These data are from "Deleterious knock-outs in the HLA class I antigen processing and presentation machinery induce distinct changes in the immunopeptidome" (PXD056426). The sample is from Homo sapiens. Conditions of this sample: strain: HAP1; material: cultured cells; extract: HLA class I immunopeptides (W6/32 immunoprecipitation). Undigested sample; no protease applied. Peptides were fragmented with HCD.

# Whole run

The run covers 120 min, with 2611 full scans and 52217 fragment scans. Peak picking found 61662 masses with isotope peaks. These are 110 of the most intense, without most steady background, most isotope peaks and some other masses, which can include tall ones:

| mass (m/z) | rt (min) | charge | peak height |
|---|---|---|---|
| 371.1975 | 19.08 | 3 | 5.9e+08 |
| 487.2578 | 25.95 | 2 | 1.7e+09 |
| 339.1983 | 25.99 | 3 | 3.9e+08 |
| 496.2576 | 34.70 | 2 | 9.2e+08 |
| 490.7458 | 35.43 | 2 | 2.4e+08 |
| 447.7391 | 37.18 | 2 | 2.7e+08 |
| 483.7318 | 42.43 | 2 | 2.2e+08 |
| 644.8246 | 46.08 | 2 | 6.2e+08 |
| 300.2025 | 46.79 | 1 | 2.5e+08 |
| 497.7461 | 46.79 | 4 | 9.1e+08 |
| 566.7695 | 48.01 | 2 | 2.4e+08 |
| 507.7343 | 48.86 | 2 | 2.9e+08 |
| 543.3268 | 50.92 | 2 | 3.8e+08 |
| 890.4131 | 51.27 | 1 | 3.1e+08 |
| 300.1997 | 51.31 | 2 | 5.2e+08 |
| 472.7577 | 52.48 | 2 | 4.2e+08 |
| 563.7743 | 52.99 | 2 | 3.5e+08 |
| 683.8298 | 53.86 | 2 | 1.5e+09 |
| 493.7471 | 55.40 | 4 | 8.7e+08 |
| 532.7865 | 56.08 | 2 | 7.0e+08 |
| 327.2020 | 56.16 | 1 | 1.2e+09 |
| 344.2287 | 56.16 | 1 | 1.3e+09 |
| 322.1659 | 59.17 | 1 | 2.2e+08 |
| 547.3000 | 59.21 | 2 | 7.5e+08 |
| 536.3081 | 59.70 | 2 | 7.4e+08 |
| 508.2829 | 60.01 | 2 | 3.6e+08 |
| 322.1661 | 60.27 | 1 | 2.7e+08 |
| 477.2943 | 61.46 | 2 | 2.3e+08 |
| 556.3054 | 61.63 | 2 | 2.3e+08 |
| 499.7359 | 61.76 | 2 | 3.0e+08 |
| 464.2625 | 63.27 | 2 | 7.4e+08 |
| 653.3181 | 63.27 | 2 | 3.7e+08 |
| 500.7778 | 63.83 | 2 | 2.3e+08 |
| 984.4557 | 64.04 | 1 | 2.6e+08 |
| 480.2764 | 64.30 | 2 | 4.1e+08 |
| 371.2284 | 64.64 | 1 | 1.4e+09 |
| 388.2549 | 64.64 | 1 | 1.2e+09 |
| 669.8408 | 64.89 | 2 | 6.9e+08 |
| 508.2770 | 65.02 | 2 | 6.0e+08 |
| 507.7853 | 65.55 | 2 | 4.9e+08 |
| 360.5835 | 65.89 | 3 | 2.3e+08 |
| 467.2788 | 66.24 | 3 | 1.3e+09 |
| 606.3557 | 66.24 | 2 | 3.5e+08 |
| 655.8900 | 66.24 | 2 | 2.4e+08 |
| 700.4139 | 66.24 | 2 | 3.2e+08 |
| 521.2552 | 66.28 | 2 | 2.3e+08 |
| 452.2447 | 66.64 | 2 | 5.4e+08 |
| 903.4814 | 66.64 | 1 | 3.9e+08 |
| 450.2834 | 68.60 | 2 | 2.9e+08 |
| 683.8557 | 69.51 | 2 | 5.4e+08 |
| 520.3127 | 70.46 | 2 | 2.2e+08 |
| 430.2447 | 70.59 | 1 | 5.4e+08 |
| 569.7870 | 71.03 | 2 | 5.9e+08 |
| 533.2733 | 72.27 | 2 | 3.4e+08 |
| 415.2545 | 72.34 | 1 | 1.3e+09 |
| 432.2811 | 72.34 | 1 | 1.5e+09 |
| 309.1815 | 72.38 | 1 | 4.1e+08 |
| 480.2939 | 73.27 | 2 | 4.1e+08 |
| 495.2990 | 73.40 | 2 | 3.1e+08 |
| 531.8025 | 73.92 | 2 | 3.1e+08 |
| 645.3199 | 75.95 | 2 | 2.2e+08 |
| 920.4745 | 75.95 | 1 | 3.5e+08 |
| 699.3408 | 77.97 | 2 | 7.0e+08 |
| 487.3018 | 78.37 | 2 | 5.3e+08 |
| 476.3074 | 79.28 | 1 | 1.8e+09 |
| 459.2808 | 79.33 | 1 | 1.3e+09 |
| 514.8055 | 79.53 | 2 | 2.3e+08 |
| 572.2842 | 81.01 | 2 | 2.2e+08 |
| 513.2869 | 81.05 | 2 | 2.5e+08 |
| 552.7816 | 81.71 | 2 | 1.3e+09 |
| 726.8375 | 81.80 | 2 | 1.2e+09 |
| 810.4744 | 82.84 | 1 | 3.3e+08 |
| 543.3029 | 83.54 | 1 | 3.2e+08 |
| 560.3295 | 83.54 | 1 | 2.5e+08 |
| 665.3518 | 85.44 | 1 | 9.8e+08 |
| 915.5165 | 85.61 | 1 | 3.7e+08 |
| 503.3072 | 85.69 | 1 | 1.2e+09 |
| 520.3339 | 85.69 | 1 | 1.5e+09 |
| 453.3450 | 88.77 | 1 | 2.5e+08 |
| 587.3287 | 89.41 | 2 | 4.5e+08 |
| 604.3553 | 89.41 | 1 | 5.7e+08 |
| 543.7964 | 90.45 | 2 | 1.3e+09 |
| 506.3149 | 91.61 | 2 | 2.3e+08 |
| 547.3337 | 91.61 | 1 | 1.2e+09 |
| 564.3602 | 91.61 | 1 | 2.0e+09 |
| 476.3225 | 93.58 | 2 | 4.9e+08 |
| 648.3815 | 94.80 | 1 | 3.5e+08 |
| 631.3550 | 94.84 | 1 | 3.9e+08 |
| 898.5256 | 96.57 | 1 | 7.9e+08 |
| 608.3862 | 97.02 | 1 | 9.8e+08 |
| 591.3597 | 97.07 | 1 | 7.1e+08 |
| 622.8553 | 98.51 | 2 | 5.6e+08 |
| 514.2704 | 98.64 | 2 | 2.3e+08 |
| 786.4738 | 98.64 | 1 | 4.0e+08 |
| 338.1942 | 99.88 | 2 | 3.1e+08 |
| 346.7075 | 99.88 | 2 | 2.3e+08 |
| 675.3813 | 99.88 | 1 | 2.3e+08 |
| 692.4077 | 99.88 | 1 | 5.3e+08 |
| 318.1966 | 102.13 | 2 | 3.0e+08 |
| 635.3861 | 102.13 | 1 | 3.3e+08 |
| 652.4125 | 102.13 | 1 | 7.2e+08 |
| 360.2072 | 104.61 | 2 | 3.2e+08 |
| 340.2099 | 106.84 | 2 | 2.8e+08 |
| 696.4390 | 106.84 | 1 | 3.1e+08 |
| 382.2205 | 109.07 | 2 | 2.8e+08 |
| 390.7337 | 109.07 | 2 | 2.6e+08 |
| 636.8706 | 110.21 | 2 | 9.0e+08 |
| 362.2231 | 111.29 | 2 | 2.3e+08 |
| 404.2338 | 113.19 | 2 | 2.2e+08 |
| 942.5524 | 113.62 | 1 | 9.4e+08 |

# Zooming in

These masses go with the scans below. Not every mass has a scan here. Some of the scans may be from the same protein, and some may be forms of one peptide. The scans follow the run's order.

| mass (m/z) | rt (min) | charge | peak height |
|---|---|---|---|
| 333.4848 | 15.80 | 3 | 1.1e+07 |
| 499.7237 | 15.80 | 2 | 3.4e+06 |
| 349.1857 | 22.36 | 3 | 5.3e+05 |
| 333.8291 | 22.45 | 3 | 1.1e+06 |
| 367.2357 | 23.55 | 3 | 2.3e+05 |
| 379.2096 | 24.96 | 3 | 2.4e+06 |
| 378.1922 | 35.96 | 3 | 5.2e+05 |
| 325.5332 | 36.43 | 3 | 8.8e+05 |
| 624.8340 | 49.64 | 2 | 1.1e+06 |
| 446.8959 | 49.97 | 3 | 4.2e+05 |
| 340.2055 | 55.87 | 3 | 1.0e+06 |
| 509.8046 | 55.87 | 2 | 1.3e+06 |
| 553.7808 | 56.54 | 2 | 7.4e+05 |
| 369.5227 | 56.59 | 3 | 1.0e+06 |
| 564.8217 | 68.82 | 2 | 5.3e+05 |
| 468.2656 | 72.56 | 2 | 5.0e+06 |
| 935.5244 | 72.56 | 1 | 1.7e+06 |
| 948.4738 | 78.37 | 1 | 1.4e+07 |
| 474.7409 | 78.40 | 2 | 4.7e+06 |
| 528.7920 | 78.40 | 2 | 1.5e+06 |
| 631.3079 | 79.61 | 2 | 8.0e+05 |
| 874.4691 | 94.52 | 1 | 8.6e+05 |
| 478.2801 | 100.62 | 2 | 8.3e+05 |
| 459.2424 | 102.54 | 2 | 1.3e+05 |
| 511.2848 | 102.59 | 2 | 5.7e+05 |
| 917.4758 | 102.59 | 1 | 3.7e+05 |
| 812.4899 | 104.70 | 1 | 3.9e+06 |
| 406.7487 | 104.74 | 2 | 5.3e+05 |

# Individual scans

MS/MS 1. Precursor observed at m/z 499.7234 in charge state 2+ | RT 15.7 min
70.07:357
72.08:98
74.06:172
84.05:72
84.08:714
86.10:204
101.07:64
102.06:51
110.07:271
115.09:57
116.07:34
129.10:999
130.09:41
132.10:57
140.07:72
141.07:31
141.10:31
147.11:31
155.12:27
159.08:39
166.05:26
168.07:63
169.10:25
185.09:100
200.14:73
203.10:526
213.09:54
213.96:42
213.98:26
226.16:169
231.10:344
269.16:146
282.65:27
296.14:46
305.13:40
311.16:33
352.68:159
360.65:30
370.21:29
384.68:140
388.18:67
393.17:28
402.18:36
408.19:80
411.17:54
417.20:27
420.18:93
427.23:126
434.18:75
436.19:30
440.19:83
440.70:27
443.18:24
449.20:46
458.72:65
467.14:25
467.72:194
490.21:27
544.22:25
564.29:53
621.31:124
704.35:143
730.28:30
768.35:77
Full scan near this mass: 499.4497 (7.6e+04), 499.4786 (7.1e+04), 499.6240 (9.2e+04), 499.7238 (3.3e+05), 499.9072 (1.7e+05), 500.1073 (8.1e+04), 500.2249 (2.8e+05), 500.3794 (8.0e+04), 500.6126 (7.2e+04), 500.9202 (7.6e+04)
Explained peaks:
* 132.10 = y1 +L
* 269.16 = y2 +H
* 370.21 = y3 +T
* 427.23 = y4 +G
* 564.29 = y5 +H
* 282.65 = y5(2+)
* 621.31 = y6 +G
* 311.16 = y6(2+)
* 768.35 = y7 +M(+15.99)
* 384.68 = y7(2+)
* 449.20 = y8(2+) +E
* 231.10 = b2 +TE
* 730.28 = b7
* 434.18 = b8(2+) +H
* 704.35 = y7-64
* 352.68 = y7-64(2+)
* 417.20 = y8-64(2+)
* 440.19 = y8-18(2+)
* 213.09 = b2-18
* 74.06 = a1
* 203.10 = a2
* 467.72 = p-64(2+)
* 296.14 = internal HGT
* 84.05 = immonium E-18
* 86.10 = immonium L/I
* 102.06 = immonium E
* 110.07 = immonium H
Rank 1: TEM(+15.99)GHGTHL
Reliability: 0.99

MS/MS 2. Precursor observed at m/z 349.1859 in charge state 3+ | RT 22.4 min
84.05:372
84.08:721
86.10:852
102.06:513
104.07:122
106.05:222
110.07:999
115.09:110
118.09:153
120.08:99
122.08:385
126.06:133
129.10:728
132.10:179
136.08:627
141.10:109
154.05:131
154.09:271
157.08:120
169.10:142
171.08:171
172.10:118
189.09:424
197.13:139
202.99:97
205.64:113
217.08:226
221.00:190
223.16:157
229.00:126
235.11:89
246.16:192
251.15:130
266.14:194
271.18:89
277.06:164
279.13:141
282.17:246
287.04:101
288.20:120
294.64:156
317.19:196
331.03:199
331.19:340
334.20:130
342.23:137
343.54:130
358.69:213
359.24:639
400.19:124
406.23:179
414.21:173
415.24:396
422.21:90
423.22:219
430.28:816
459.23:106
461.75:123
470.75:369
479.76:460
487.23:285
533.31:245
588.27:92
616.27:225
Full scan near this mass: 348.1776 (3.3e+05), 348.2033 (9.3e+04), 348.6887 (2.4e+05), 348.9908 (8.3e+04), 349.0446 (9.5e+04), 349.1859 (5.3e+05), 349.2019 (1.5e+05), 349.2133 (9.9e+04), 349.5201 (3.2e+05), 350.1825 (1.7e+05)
Explained peaks:
* 132.10 = y1 +L
* 288.20 = y2 +R
* 359.24 = y3 +A
* 430.28 = y4 +A
* 415.24 = y8(2+)
* 479.76 = y9(2+) +E
* 217.08 = b2 +SE
* 487.23 = b5 +RGG
* 616.27 = b6 +E
* 271.18 = y2-17
* 406.23 = y8-18(2+)
* 470.75 = y9-18(2+)
* 235.11 = b5-18(2+)
* 189.09 = a2
* 459.23 = a5
* 588.27 = a6
* 400.19 = internal ERGG
* 84.05 = immonium E-18
* 86.10 = immonium L/I
* 102.06 = immonium E
Rank 1: SERGGEAARL
Reliability: 0.99

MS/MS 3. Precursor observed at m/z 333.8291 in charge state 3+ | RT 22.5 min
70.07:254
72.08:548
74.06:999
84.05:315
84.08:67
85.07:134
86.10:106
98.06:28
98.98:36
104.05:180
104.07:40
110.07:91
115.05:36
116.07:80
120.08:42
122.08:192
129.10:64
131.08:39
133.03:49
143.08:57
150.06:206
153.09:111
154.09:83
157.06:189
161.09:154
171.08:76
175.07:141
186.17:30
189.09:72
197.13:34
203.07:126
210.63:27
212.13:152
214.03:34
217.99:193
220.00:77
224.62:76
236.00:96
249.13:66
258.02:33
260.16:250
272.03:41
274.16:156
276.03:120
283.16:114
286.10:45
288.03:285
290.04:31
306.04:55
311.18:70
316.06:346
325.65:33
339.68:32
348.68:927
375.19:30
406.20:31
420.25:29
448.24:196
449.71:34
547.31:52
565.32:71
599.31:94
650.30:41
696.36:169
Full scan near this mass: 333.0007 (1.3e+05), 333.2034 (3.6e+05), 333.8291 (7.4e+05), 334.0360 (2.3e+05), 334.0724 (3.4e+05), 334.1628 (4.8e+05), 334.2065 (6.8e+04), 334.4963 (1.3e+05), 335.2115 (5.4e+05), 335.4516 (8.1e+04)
Explained peaks:
* 150.06 = y1 +M
* 249.13 = y2 +V
* 599.31 = y5 +GRH
* 696.36 = y6 +P
* 348.68 = y6(2+)
* 406.20 = y7(2+) +D
* 449.71 = y8(2+) +S
* 189.09 = b2 +TS
* 171.08 = b2-18
* 286.10 = b3-18
* 74.06 = a1
* 161.09 = a2
* 175.07 = internal SD-28
* 203.07 = internal SD
* 311.18 = internal PGR
* 448.24 = internal PGRH
* 547.31 = internal PGRHV
* 70.07 = immonium P
* 72.08 = immonium V
* 104.05 = immonium M
* 110.07 = immonium H
Rank 1: TSDPGRHVM
Reliability: 0.99

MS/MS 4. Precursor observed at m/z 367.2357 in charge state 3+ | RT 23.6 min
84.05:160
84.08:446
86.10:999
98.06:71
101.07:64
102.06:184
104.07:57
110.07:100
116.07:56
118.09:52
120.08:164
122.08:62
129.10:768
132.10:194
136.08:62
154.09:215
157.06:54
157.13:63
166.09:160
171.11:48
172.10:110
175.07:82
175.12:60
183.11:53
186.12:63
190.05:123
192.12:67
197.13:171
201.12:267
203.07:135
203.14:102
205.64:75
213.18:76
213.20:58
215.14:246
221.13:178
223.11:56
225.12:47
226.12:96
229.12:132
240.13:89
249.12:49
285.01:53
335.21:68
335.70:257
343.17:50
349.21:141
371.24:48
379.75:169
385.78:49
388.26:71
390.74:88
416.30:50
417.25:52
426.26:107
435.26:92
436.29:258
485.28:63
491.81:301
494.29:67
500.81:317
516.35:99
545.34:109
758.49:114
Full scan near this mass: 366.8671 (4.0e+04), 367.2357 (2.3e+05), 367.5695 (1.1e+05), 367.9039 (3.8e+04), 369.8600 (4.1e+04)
Explained peaks:
* 132.10 = y1 +L
* 203.14 = y2 +A
* 388.26 = y4 +GK
* 516.35 = y5 +K
* 758.49 = y7 +NK
* 379.75 = y7(2+)
* 436.29 = y8(2+) +I
* 500.81 = y9(2+) +E
* 229.12 = b2 +VE
* 491.81 = y9-18(2+)
* 201.12 = a2
* 84.05 = immonium E-18
* 84.08 = immonium K-17
* 86.10 = immonium L/I
* 102.06 = immonium E
Rank 1: VEINKKGKAL
Reliability: 0.99

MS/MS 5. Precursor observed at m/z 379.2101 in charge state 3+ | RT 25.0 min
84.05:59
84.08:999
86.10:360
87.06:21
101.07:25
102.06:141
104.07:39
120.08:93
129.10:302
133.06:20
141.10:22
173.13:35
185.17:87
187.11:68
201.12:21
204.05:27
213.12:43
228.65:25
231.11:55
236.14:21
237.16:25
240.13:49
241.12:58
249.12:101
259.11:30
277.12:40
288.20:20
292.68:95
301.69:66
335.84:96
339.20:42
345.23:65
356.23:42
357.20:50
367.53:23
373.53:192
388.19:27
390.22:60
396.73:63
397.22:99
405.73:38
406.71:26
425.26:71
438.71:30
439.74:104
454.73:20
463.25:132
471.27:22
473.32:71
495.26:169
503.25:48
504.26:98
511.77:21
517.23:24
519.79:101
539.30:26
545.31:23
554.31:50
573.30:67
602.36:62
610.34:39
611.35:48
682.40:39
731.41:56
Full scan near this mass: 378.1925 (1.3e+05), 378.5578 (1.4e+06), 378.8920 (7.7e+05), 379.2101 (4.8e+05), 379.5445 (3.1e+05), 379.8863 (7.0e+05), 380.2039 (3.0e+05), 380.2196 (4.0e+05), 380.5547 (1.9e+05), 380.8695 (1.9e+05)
Explained peaks:
* 345.23 = y3 +RGL
* 473.32 = y4 +K
* 237.16 = y4(2+)
* 602.36 = y5 +E
* 301.69 = y5(2+)
* 731.41 = y6 +E
* 439.74 = y7(2+) +F
* 504.26 = y8(2+) +E
* 228.65 = y4-17(2+)
* 292.68 = y5-18(2+)
* 357.20 = y6-18(2+)
* 495.26 = y8-18(2+)
* 240.13 = b2-18
* 241.12 = b2-17
* 388.19 = b3-17
* 517.23 = b4-17
* 373.53 = p-17(3+)
* 471.27 = internal EKRG
* 84.05 = immonium E-18
* 84.08 = immonium K-17
* 86.10 = immonium L/I
* 102.06 = immonium E
* 120.08 = immonium F
Rank 1: KEFEEKRGL
Reliability: 0.99
Probably co-isolated: KLNPAANHRL/3 at m/z 378.56, with y2 288.20, b3 356.23, y3 425.26, y4 539.30, y5 610.34

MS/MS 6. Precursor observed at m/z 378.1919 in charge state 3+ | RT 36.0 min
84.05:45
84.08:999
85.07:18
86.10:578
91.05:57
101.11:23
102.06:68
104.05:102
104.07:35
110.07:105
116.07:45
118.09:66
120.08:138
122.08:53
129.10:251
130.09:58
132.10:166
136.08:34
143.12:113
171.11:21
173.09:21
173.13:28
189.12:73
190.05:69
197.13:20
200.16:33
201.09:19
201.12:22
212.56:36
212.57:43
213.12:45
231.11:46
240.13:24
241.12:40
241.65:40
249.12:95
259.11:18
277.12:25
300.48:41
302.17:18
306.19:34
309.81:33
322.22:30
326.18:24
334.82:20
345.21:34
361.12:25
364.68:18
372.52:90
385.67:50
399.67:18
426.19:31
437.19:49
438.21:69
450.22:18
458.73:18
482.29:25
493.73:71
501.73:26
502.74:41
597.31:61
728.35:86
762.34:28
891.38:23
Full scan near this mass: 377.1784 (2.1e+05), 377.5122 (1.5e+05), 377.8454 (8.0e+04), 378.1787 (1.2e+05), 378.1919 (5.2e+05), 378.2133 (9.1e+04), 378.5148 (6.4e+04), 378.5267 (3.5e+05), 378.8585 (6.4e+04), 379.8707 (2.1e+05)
Explained peaks:
* 132.10 = y1 +I
* 189.12 = y2 +G
* 326.18 = y3 +H
* 482.29 = y4 +R
* 241.65 = y4(2+)
* 597.31 = y5 +D
* 728.35 = y6 +M
* 364.68 = y6(2+)
* 438.21 = y7(2+) +F
* 502.74 = y8(2+) +E
* 171.11 = y2-18
* 493.73 = y8-18(2+)
* 240.13 = b2-18
* 241.12 = b2-17
* 101.11 = a1
* 372.52 = p-17(3+)
* 84.05 = immonium E-18
* 84.08 = immonium K-17
* 86.10 = immonium L/I
* 102.06 = immonium E
* 104.05 = immonium M
* 110.07 = immonium H
* 120.08 = immonium F
Rank 1: KEFMDRHGI
Reliability: 0.99

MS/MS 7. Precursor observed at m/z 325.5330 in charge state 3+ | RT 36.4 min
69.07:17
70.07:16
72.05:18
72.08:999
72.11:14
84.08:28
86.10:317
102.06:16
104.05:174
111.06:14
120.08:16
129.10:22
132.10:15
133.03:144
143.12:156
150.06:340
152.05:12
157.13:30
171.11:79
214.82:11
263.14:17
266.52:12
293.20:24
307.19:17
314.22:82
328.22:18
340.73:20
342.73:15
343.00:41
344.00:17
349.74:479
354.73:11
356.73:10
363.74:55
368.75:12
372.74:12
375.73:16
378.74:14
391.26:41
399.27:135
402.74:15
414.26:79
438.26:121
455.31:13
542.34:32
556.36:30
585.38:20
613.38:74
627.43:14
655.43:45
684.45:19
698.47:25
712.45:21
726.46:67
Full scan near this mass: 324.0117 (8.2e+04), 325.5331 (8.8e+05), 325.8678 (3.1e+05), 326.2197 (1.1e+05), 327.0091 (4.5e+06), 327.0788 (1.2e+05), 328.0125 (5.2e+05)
Explained peaks:
* 402.74 = y7(2+)
* 171.11 = b2 +AV
* 455.31 = b4 +RK
* 542.34 = b5 +S
* 613.38 = b6 +A
* 307.19 = b6(2+)
* 726.46 = b7 +I
* 363.74 = b7(2+)
* 354.73 = b7-18(2+)
* 143.12 = a2
* 585.38 = a6
* 698.47 = a7
* 72.08 = immonium V
* 84.08 = immonium K-17
* 86.10 = immonium L/I
* 104.05 = immonium M
Rank 1: AVRKSAIMV
Reliability: 0.60
Lower-ranked matches: VAVRKSAIM (prob. 0.20)
More than one peptide fits the precursor and some of the fragments.

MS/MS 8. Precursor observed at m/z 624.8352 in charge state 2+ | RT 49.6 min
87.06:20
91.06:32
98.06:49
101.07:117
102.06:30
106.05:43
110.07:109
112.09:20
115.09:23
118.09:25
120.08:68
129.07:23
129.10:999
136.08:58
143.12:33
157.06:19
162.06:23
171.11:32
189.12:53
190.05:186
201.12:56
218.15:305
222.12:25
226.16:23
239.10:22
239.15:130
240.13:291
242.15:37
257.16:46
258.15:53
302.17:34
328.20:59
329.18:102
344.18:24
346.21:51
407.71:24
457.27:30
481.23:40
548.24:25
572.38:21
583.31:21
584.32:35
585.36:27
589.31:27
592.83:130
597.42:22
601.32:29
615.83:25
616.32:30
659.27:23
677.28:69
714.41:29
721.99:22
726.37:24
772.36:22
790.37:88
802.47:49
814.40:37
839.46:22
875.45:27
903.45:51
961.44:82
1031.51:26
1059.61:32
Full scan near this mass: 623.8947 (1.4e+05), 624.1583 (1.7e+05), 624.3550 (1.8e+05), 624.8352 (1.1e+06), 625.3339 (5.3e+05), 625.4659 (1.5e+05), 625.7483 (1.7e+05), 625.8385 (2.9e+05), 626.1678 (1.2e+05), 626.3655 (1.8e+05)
Explained peaks:
* 218.15 = y2 +KA
* 346.21 = y3 +Q
* 572.38 = y5 +LI
* 802.47 = y7 +TE
* 1059.61 = y9 +EK
* 190.05 = b1 +(+42.01)-M(+15.99)
* 548.24 = b4 +EKT
* 677.28 = b5 +E
* 790.37 = b6 +L
* 903.45 = b7 +I
* 1031.51 = b8 +Q
* 201.12 = y2-17
* 328.20 = y3-18
* 329.18 = y3-17
* 457.27 = y8-17(2+)
* 659.27 = b5-18
* 726.37 = b6-64
* 772.36 = b6-18
* 839.46 = b7-64
* 162.06 = a1
* 875.45 = a7
* 592.83 = p-64(2+)
* 615.83 = p-18(2+)
* 616.32 = p-17(2+)
* 344.18 = internal TEL
* 101.07 = immonium Q
* 102.06 = immonium E
Rank 1: (+42.01)-M(+15.99)EKTELIQKA
Reliability: 0.99

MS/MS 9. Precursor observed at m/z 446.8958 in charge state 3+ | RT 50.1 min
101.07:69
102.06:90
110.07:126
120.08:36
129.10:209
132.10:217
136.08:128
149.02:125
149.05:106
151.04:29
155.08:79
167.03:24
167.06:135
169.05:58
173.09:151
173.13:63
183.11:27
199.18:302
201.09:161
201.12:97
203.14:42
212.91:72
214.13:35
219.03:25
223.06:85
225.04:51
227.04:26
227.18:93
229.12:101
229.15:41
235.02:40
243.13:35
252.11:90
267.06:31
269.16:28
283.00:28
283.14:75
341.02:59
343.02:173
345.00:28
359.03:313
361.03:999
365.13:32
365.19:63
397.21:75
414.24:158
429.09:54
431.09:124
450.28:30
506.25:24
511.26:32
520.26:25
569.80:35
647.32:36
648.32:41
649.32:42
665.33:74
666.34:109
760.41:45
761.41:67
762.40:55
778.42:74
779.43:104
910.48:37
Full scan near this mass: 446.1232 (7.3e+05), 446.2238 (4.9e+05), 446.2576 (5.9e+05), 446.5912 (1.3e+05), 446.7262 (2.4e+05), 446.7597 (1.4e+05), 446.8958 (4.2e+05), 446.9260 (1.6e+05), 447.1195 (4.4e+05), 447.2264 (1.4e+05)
Explained peaks:
* 132.10 = y1 +L
* 269.16 = y2 +H
* 910.48 = y7
* 520.26 = y8(2+) +E
* 569.80 = y9(2+) +V
* 201.09 = b2 +AE
* 778.42 = y6-18
* 511.26 = y8-18(2+)
* 173.09 = a2
* 102.06 = immonium E
* 110.07 = immonium H
Rank 1: AEVENEELRHL
Reliability: 0.90

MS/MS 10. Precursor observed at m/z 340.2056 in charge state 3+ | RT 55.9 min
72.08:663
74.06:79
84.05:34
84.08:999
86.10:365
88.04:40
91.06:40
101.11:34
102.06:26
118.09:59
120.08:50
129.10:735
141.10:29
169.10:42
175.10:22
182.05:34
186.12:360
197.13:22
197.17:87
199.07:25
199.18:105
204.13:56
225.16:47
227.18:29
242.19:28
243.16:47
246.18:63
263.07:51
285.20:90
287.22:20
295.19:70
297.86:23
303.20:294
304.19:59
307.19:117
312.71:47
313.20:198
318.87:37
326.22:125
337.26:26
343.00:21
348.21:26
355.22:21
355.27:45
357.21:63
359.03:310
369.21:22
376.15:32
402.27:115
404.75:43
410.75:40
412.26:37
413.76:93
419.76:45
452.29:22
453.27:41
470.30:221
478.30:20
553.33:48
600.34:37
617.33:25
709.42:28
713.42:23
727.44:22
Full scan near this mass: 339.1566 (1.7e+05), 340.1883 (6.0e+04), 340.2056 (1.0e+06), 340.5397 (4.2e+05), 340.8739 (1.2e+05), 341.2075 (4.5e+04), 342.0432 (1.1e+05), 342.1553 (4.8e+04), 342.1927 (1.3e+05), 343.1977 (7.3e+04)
Explained peaks:
* 118.09 = y1 +V
* 246.18 = y2 +K
* 303.20 = y3 +G
* 402.27 = y4 +V
* 242.19 = b2 +KL
* 355.27 = b3 +L
* 470.30 = b4 +D
* 617.33 = b5 +M(+15.99)
* 600.34 = y6-64
* 713.42 = y7-64
* 225.16 = b2-17
* 337.26 = b3-18
* 452.29 = b4-18
* 453.27 = b4-17
* 553.33 = b5-64
* 709.42 = b7-64
* 101.11 = a1
* 318.87 = p-64(3+)
* 376.15 = internal LDM(+15.99)
* 72.08 = immonium V
* 84.08 = immonium K-17
* 86.10 = immonium L/I
* 88.04 = immonium D
Rank 1: KLLDM(+15.99)VGKV
Reliability: 0.99

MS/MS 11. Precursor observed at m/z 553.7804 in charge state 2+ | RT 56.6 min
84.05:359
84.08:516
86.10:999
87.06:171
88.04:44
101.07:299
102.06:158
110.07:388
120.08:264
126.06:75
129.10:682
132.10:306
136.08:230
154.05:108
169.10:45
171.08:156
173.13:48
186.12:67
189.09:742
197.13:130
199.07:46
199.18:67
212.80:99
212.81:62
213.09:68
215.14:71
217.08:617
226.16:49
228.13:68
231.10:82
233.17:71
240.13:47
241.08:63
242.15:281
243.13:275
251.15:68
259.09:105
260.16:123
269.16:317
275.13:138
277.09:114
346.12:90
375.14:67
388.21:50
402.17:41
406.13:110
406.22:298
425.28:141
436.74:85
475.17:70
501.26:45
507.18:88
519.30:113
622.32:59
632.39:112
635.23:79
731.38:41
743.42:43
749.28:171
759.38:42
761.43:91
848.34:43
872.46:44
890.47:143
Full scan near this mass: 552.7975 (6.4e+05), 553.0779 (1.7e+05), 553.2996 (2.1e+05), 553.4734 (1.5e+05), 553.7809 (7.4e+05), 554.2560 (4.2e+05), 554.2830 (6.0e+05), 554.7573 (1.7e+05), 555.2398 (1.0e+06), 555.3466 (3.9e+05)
Explained peaks:
* 132.10 = y1 +L
* 269.16 = y2 +H
* 406.22 = y3 +H
* 519.30 = y4 +I
* 632.39 = y5 +L
* 761.43 = y6 +E
* 890.47 = y7 +E
* 217.08 = b2 +SE
* 346.12 = b3 +E
* 475.17 = b4 +E
* 251.15 = y2-18
* 388.21 = y3-18
* 743.42 = y6-18
* 872.46 = y7-18
* 436.74 = y7-18(2+)
* 501.26 = y8-18(2+)
* 199.07 = b2-18
* 189.09 = a2
* 215.14 = internal EL-28
* 231.10 = internal EE-28
* 241.08 = internal EE-18
* 243.13 = internal EL
* 259.09 = internal EE
* 275.13 = internal HH
* 84.05 = immonium E-18
* 86.10 = immonium L/I
* 102.06 = immonium E
* 110.07 = immonium H
Rank 1: SEEELIHHL
Reliability: 0.99

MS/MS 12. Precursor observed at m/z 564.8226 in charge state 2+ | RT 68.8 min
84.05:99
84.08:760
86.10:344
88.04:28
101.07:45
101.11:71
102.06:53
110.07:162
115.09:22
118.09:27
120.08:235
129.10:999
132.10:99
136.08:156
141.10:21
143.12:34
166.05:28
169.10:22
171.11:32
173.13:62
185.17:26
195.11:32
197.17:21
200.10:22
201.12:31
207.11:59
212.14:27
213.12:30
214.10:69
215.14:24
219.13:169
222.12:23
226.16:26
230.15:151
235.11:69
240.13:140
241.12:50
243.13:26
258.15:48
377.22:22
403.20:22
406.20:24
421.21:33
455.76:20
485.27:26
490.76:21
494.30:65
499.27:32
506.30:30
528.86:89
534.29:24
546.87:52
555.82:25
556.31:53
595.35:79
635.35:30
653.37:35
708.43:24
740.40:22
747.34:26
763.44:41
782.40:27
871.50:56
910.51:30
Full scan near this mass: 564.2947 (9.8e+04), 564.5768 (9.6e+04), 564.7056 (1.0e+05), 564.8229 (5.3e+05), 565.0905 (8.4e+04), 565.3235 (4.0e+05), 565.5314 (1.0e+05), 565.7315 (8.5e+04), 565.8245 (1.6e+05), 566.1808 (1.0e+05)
Explained peaks:
* 132.10 = y1 +L
* 219.13 = y2 +S
* 494.30 = y4 +KF
* 595.35 = y5 +T
* 708.43 = y6 +I
* 871.50 = y7 +Y
* 258.15 = b2 +KE
* 421.21 = b3 +Y
* 534.29 = b4 +I
* 635.35 = b5 +T
* 763.44 = b6 +K
* 910.51 = b7 +F
* 455.76 = b7(2+)
* 499.27 = b8(2+) +S
* 201.12 = y2-18
* 240.13 = b2-18
* 241.12 = b2-17
* 403.20 = b3-18
* 490.76 = b8-17(2+)
* 101.11 = a1
* 230.15 = a2
* 506.30 = a4
* 555.82 = p-18(2+)
* 556.31 = p-17(2+)
* 377.22 = internal TKF
* 406.20 = internal EYI
* 84.05 = immonium E-18
* 84.08 = immonium K-17
* 86.10 = immonium L/I
* 102.06 = immonium E
* 120.08 = immonium F
* 136.08 = immonium Y
Rank 1: KEYITKFSL
Reliability: 0.99

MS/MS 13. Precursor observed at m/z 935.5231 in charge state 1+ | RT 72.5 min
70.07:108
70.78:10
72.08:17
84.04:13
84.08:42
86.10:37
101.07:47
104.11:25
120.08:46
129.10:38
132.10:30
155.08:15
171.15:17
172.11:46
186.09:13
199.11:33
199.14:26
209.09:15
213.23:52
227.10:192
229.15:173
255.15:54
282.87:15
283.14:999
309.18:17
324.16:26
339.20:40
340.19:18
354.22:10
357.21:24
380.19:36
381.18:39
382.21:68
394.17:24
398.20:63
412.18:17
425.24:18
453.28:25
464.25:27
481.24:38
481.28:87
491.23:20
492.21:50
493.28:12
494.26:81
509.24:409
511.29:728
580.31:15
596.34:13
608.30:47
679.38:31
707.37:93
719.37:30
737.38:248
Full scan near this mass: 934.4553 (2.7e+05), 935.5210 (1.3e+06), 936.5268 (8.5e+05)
Explained peaks:
* 132.10 = y1 +L
* 229.15 = y2 +P
* 357.21 = y3 +Q
* 511.29 = y5 +PG
* 737.38 = y7 +PE
* 199.14 = b2 +VV
* 425.24 = b4 +PE
* 707.37 = b7 +PGQ
* 339.20 = y3-18
* 494.26 = y5-17
* 719.37 = y7-18
* 171.15 = a2
* 679.38 = a7
* 283.14 = internal PGQ
* 324.16 = internal PEP
* 380.19 = internal PGQP
* 381.18 = internal PEPG
* 412.18 = internal EPGQ
* 509.24 = internal PEPGQ
* 70.07 = immonium P
* 72.08 = immonium V
* 84.04 = immonium E-18
* 86.10 = immonium L/I
* 101.07 = immonium Q
Rank 1: VVPEPGQPL
Reliability: 0.99

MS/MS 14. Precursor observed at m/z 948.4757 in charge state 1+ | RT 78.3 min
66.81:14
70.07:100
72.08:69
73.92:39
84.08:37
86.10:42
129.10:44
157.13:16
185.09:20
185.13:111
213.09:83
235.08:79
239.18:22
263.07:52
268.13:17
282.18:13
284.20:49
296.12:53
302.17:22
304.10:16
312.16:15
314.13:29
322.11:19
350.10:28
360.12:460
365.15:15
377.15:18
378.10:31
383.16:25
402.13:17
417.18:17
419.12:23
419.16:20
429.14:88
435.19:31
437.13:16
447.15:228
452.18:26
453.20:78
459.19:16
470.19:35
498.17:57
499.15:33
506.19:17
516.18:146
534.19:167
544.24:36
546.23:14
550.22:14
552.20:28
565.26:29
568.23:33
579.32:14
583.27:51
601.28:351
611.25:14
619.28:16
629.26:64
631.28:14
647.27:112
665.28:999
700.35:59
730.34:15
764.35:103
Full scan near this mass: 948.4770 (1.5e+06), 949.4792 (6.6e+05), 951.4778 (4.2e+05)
Explained peaks:
* 453.20 = y4
* 568.23 = y5 +D
* 665.28 = y6 +P
* 764.35 = y7 +V
* 185.13 = b2 +LA
* 284.20 = b3 +V
* 730.34 = b7
* 435.19 = y4-18
* 550.22 = y5-18
* 601.28 = y6-64
* 647.27 = y6-18
* 700.35 = y7-64
* 579.32 = b6-64
* 157.13 = a2
* 304.10 = internal M(+15.99)SS-18
* 312.16 = internal VPD
* 322.11 = internal M(+15.99)SS
* 350.10 = internal DM(+15.99)S
* 360.12 = internal PDM(+15.99)
* 437.13 = internal DM(+15.99)SS
* 447.15 = internal PDM(+15.99)S
* 459.19 = internal VPDM(+15.99)
* 534.19 = internal PDM(+15.99)SS
* 70.07 = immonium P
* 72.08 = immonium V
* 86.10 = immonium L/I
Rank 1: LAVPDM(+15.99)SSL
Reliability: 0.99

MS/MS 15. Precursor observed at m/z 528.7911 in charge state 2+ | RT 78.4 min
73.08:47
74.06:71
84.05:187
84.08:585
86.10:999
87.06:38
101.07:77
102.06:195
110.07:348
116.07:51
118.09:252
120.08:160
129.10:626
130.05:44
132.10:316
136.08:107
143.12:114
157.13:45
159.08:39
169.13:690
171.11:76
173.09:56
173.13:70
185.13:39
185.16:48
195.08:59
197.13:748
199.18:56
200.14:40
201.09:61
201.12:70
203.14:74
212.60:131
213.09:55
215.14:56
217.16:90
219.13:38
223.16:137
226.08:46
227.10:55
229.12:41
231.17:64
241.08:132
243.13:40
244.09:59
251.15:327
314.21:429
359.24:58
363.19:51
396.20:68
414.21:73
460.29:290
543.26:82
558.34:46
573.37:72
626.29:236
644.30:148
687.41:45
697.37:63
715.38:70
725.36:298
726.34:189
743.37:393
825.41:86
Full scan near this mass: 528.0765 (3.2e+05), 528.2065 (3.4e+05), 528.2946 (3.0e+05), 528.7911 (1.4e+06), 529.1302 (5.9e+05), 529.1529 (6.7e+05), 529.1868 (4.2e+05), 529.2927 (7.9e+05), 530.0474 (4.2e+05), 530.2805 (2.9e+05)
Explained peaks:
* 118.09 = y1 +V
* 217.16 = y2 +V
* 314.21 = y3 +P
* 251.15 = b2 +HL
* 414.21 = b3 +Y
* 543.26 = b4 +E
* 644.30 = b5 +T
* 743.37 = b6 +V
* 396.20 = b3-18
* 626.29 = b5-18
* 725.36 = b6-18
* 363.19 = b6-18(2+)
* 223.16 = a2
* 715.38 = a6
* 74.06 = immonium T
* 84.05 = immonium E-18
* 86.10 = immonium L/I
* 102.06 = immonium E
* 110.07 = immonium H
* 136.08 = immonium Y
Rank 1: HLYETVPVV
Reliability: 0.99

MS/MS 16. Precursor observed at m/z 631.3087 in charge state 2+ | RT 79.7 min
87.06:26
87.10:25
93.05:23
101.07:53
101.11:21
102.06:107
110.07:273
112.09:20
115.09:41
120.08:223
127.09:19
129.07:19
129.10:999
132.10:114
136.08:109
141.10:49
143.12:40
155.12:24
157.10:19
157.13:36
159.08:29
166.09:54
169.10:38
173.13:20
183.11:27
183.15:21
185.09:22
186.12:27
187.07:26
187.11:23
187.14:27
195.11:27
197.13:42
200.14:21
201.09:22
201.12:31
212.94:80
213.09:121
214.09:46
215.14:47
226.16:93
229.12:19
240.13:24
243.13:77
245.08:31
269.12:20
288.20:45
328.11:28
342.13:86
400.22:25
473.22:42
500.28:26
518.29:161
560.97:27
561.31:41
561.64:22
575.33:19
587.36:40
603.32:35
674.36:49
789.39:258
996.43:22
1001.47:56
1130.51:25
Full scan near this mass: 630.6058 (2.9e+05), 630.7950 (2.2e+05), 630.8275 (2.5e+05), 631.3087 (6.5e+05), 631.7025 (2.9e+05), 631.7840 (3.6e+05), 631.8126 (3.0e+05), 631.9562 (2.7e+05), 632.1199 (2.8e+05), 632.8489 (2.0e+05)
Explained peaks:
* 132.10 = y1 +I
* 473.22 = y4 +PDE
* 603.32 = b5
* 674.36 = b6 +A
* 789.39 = b7 +D
* 1001.47 = b9 +PD
* 1130.51 = b10 +E
* 243.13 = y2-18
* 269.12 = b2-17
* 575.33 = a5
* 328.11 = internal DPD
* 342.13 = internal PDE
* 102.06 = immonium E
* 112.09 = immonium R-17
* 120.08 = immonium F
Rank 1: REFGIADPDEI
Reliability: 0.99

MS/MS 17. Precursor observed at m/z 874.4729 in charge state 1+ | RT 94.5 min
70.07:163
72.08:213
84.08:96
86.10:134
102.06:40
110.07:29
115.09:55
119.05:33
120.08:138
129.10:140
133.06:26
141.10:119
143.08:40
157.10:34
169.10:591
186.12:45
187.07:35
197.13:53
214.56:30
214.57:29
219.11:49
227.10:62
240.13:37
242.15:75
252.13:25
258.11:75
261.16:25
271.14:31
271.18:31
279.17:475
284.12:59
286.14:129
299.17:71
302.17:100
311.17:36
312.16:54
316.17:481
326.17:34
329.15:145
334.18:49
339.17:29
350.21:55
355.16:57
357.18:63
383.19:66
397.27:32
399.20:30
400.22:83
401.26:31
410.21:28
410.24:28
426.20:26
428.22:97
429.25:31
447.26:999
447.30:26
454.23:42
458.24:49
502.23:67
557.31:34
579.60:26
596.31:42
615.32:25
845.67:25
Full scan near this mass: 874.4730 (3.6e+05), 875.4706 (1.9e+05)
Explained peaks:
* 279.17 = y2 +FL
* 350.21 = y3 +A
* 447.26 = y4 +P
* 143.08 = b2 +AA
* 242.15 = b3 +V
* 299.17 = b4 +G
* 428.22 = b5 +E
* 596.31 = b7 +PA
* 261.16 = y2-18
* 429.25 = y4-18
* 615.32 = y6-18
* 410.21 = b5-18
* 115.09 = a2
* 271.18 = a4
* 400.22 = a5
* 129.10 = internal VG-28
* 141.10 = internal PA-28
* 157.10 = internal VG
* 169.10 = internal PA
* 187.07 = internal GE
* 219.11 = internal AF
* 227.10 = internal EP
* 284.12 = internal GEP
* 286.14 = internal VGE
* 316.17 = internal PAF
* 355.16 = internal GEPA
* 357.18 = internal AVGE
* 383.19 = internal VGEP
* 70.07 = immonium P
* 72.08 = immonium V
* 86.10 = immonium L/I
* 102.06 = immonium E
* 120.08 = immonium F
Rank 1: AAVGEPAFL
Reliability: 0.99

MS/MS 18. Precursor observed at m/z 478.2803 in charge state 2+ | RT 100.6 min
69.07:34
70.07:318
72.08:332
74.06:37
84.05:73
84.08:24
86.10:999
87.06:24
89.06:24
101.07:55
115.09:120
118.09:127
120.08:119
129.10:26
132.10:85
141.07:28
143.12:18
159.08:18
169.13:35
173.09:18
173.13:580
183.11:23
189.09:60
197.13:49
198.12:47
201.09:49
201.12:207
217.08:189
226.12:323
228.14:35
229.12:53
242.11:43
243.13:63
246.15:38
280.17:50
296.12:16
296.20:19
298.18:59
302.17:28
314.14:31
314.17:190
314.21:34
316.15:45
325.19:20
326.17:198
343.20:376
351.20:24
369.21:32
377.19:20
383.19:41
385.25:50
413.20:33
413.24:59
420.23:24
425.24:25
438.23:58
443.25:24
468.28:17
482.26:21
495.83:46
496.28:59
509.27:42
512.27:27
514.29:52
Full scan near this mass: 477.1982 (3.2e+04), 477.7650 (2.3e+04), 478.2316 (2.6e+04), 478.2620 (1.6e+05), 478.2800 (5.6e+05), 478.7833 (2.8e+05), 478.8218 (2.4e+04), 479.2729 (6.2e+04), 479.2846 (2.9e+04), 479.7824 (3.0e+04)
Explained peaks:
* 118.09 = y1 +V
* 246.15 = y2 +Q
* 343.20 = y3 +P
* 201.12 = b2 +SI
* 314.21 = b3 +L
* 443.25 = b4 +E
* 514.29 = b5 +A
* 228.14 = y2-18
* 229.12 = y2-17
* 325.19 = y3-18
* 326.17 = y3-17
* 183.11 = b2-18
* 296.20 = b3-18
* 425.24 = b4-18
* 496.28 = b5-18
* 173.13 = a2
* 169.13 = internal VP-28
* 173.09 = internal EA-28
* 197.13 = internal VP
* 198.12 = internal PQ-28
* 201.09 = internal EA
* 226.12 = internal PQ
* 243.13 = internal LE
* 314.17 = internal LEA
* 413.24 = internal LEAV
* 70.07 = immonium P
* 72.08 = immonium V
* 84.05 = immonium E-18
* 86.10 = immonium L/I
* 101.07 = immonium Q
Rank 1: SILEAVPQV
Reliability: 0.99

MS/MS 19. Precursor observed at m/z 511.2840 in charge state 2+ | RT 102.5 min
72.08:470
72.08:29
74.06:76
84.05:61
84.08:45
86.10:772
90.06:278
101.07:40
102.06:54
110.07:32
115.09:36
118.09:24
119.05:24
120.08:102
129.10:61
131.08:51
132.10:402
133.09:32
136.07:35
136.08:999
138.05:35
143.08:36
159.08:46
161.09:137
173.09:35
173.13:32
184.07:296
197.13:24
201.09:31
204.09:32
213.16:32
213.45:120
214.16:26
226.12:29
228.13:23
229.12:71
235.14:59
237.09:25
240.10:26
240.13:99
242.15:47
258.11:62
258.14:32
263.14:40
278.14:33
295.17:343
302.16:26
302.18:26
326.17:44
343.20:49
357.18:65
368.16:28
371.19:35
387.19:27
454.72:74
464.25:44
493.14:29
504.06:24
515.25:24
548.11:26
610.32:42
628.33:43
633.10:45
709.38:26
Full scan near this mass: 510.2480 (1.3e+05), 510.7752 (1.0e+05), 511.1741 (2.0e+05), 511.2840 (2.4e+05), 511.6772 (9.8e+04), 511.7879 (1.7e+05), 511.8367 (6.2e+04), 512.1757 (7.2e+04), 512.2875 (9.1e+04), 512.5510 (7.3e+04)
Explained peaks:
* 132.10 = y1 +L
* 295.17 = y2 +Y
* 159.08 = b2 +GT
* 258.14 = b3 +V
* 387.19 = b4 +E
* 515.25 = b5 +Q
* 628.33 = b6 +I
* 240.13 = b3-18
* 610.32 = b6-18
* 709.38 = b7-18
* 131.08 = a2
* 213.16 = internal IV
* 214.16 = internal QI-28
* 229.12 = internal VE
* 235.14 = internal VY-28
* 240.10 = internal EQ-18
* 242.15 = internal QI
* 258.11 = internal EQ
* 263.14 = internal VY
* 357.18 = internal VEQ
* 371.19 = internal EQI
* 72.08 = immonium V
* 74.06 = immonium T
* 84.05 = immonium E-18
* 86.10 = immonium L/I
* 101.07 = immonium Q
* 102.06 = immonium E
* 136.08 = immonium Y
Rank 1: GTVEQIVYL
Reliability: 0.95

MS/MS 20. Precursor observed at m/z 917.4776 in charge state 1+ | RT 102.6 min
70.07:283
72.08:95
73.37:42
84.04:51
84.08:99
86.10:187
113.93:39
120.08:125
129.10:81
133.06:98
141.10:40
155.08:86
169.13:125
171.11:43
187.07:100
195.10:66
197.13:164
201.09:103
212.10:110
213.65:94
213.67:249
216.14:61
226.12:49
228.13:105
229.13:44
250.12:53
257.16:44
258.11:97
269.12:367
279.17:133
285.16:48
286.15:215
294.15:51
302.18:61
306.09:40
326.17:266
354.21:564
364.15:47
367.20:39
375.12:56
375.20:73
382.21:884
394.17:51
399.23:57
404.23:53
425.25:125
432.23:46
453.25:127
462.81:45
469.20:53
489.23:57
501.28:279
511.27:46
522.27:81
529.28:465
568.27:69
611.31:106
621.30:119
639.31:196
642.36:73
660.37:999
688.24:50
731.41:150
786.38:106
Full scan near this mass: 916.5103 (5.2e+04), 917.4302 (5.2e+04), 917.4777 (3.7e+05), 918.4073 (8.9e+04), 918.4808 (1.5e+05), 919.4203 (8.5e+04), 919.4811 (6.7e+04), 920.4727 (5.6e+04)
Explained peaks:
* 279.17 = y2 +FL
* 660.37 = y7
* 731.41 = y8 +A
* 187.07 = b2 +GE
* 258.11 = b3 +A
* 469.20 = b6 +PGG
* 639.31 = b8 +GL
* 786.38 = b9 +F
* 394.17 = b5-18
* 621.30 = b8-18
* 611.31 = a8
* 212.10 = internal PGG
* 226.12 = internal APG
* 228.13 = internal GGL
* 269.12 = internal PGGG
* 285.16 = internal GGGL
* 375.20 = internal GGLF
* 382.21 = internal PGGGL
* 529.28 = internal PGGGLF
* 70.07 = immonium P
* 84.04 = immonium E-18
* 86.10 = immonium L/I
* 120.08 = immonium F
Rank 1: GEAPGGGLFL
Reliability: 0.99

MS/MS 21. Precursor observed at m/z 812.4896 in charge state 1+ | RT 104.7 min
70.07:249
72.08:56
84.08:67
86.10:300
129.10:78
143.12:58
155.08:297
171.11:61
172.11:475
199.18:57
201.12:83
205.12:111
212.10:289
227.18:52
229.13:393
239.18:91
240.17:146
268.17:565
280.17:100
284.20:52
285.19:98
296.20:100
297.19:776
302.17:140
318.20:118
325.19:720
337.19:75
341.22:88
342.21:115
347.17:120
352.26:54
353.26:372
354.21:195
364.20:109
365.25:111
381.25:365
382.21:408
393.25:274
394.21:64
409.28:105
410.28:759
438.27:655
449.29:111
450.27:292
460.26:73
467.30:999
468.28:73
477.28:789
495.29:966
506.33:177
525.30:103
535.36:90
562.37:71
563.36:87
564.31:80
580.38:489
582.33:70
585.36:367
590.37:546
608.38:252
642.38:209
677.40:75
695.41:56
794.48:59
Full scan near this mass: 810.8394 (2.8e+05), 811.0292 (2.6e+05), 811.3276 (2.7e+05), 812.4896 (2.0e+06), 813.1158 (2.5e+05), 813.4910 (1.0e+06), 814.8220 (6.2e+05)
Explained peaks:
* 205.12 = y2 +SV
* 318.20 = y3 +I
* 585.36 = y6 +PGL
* 642.38 = y7 +G
* 171.11 = b2 +GL
* 325.19 = b4 +GP
* 382.21 = b5 +G
* 495.29 = b6 +L
* 608.38 = b7 +I
* 695.41 = b8 +S
* 364.20 = b5-18
* 477.28 = b6-18
* 590.37 = b7-18
* 677.40 = b8-18
* 143.12 = a2
* 297.19 = a4
* 354.21 = a5
* 467.30 = a6
* 580.38 = a7
* 794.48 = p-18
* 212.10 = internal GPG
* 268.17 = internal LGP
* 284.20 = internal GLI
* 381.25 = internal PGLI
* 468.28 = internal PGLIS
* 70.07 = immonium P
* 72.08 = immonium V
* 86.10 = immonium L/I
Rank 1: GLGPGLISV
Reliability: 0.95

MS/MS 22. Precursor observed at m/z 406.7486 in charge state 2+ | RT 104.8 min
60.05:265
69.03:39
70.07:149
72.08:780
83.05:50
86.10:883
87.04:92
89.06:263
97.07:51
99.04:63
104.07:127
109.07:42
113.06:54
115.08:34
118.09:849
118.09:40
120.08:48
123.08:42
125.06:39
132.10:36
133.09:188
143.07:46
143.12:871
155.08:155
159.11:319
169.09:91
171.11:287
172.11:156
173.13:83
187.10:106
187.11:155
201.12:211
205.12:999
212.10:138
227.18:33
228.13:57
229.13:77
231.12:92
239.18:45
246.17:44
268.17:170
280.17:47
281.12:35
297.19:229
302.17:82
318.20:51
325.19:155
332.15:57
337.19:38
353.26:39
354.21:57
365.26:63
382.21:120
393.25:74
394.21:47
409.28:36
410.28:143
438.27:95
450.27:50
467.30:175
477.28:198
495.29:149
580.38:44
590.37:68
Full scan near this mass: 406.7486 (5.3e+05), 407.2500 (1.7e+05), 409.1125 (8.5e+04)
The same neutral mass as scan 21, at another charge and at about the same time. Recurring here: scan 21's b2, b4, b5, b6, y2 and y3.
Explained peaks:
* 118.09 = y1 +V
* 205.12 = y2 +S
* 318.20 = y3 +I
* 171.11 = b2 +GL
* 228.13 = b3 +G
* 325.19 = b4 +P
* 382.21 = b5 +G
* 495.29 = b6 +L
* 187.11 = y2-18
* 477.28 = b6-18
* 590.37 = b7-18
* 143.12 = a2
* 297.19 = a4
* 354.21 = a5
* 467.30 = a6
* 155.08 = internal GP
* 173.13 = internal IS-28
* 201.12 = internal IS
* 212.10 = internal GPG
* 227.18 = internal LI
* 268.17 = internal LGP
* 60.05 = immonium S
* 70.07 = immonium P
* 72.08 = immonium V
* 86.10 = immonium L/I
Rank 1: GLGPGLISV
Reliability: 0.90
Lower-ranked matches: AGPVGLLSV (prob. 0.05)
More than one peptide fits the precursor and some of the fragments.

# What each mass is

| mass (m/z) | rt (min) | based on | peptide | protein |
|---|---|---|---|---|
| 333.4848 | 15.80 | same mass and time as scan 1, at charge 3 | TEM(+15.99)GHGTHL | ACOX1 |
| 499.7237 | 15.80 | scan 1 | TEM(+15.99)GHGTHL | ACOX1 |
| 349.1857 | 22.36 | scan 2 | SERGGEAARL | TRIM24 |
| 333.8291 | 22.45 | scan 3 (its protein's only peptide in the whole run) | TSDPGRHVM | RMDN3 (rests on one peptide) |
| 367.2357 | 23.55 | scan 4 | VEINKKGKAL | TRIM24 |
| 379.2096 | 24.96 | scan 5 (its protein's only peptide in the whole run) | KEFEEKRGL | BLOC1S5 (rests on one peptide) |
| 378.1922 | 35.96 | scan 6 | KEFMDRHGI | GART |
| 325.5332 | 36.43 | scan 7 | AVRKSAIMV (uncertain) | ACOX1, if the peptide is right |
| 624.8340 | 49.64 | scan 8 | (+42.01)-M(+15.99)EKTELIQKA | YWHAQ |
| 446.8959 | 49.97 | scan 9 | AEVENEELRHL | NISCH |
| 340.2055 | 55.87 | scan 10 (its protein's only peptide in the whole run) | KLLDM(+15.99)VGKV | RHEB (rests on one peptide) |
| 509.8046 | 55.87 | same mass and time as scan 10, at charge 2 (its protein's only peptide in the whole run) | KLLDM(+15.99)VGKV | RHEB (rests on one peptide) |
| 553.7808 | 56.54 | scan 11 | SEEELIHHL | ADNP2 |
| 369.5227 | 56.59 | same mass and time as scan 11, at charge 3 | SEEELIHHL | ADNP2 |
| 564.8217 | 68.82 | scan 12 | KEYITKFSL | DSN1 |
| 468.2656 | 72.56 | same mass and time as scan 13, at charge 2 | VVPEPGQPL | CPSF1 |
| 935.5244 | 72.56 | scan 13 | VVPEPGQPL | CPSF1 |
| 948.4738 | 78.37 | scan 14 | LAVPDM(+15.99)SSL | KPNA2 |
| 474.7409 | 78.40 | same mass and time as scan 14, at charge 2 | LAVPDM(+15.99)SSL | KPNA2 |
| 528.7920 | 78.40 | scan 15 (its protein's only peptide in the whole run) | HLYETVPVV | PLXNA3 (rests on one peptide) |
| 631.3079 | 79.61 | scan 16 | REFGIADPDEI | ACOX1 |
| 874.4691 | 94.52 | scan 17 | AAVGEPAFL | CPSF1 |
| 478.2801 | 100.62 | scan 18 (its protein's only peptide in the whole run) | SILEAVPQV | GMPR (rests on one peptide) |
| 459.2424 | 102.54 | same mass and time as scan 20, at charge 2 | GEAPGGGLFL | KIRREL2 |
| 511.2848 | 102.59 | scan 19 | GTVEQIVYL | KPNA2 |
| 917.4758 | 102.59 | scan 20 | GEAPGGGLFL | KIRREL2 |
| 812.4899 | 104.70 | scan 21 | GLGPGLISV | KIRREL2 |
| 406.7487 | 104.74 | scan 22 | GLGPGLISV | KIRREL2 |

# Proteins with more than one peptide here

- Scans 1 and 16: 2 peptides of Peroxisomal acyl-coenzyme A oxidase 1 (ACOX1, Q15067). These scans cover residues 75-85 and 139-147 of its 660 residues. Scan 7 may belong here too.
- Scans 2 and 4: 2 peptides of Transcription intermediary factor 1-alpha (TRIM24, O15164). These scans cover residues 41-50 and 318-327 of its 1050 residues.
- Scans 13 and 17: 2 peptides of Cleavage and polyadenylation specificity factor subunit 1 (CPSF1, Q10570). These scans cover residues 478-486 and 1147-1155 of its 1443 residues.
- Scans 14 and 19: 2 peptides of Importin subunit alpha-1 (KPNA2, P52292). These scans cover residues 213-221 and 408-416 of its 529 residues.
- Scans 20, 21 and 22: 2 peptides of Kin of IRRE-like protein 2 (KIRREL2, Q6UWL6). These scans cover residues 460-468 and 616-625 of its 708 residues.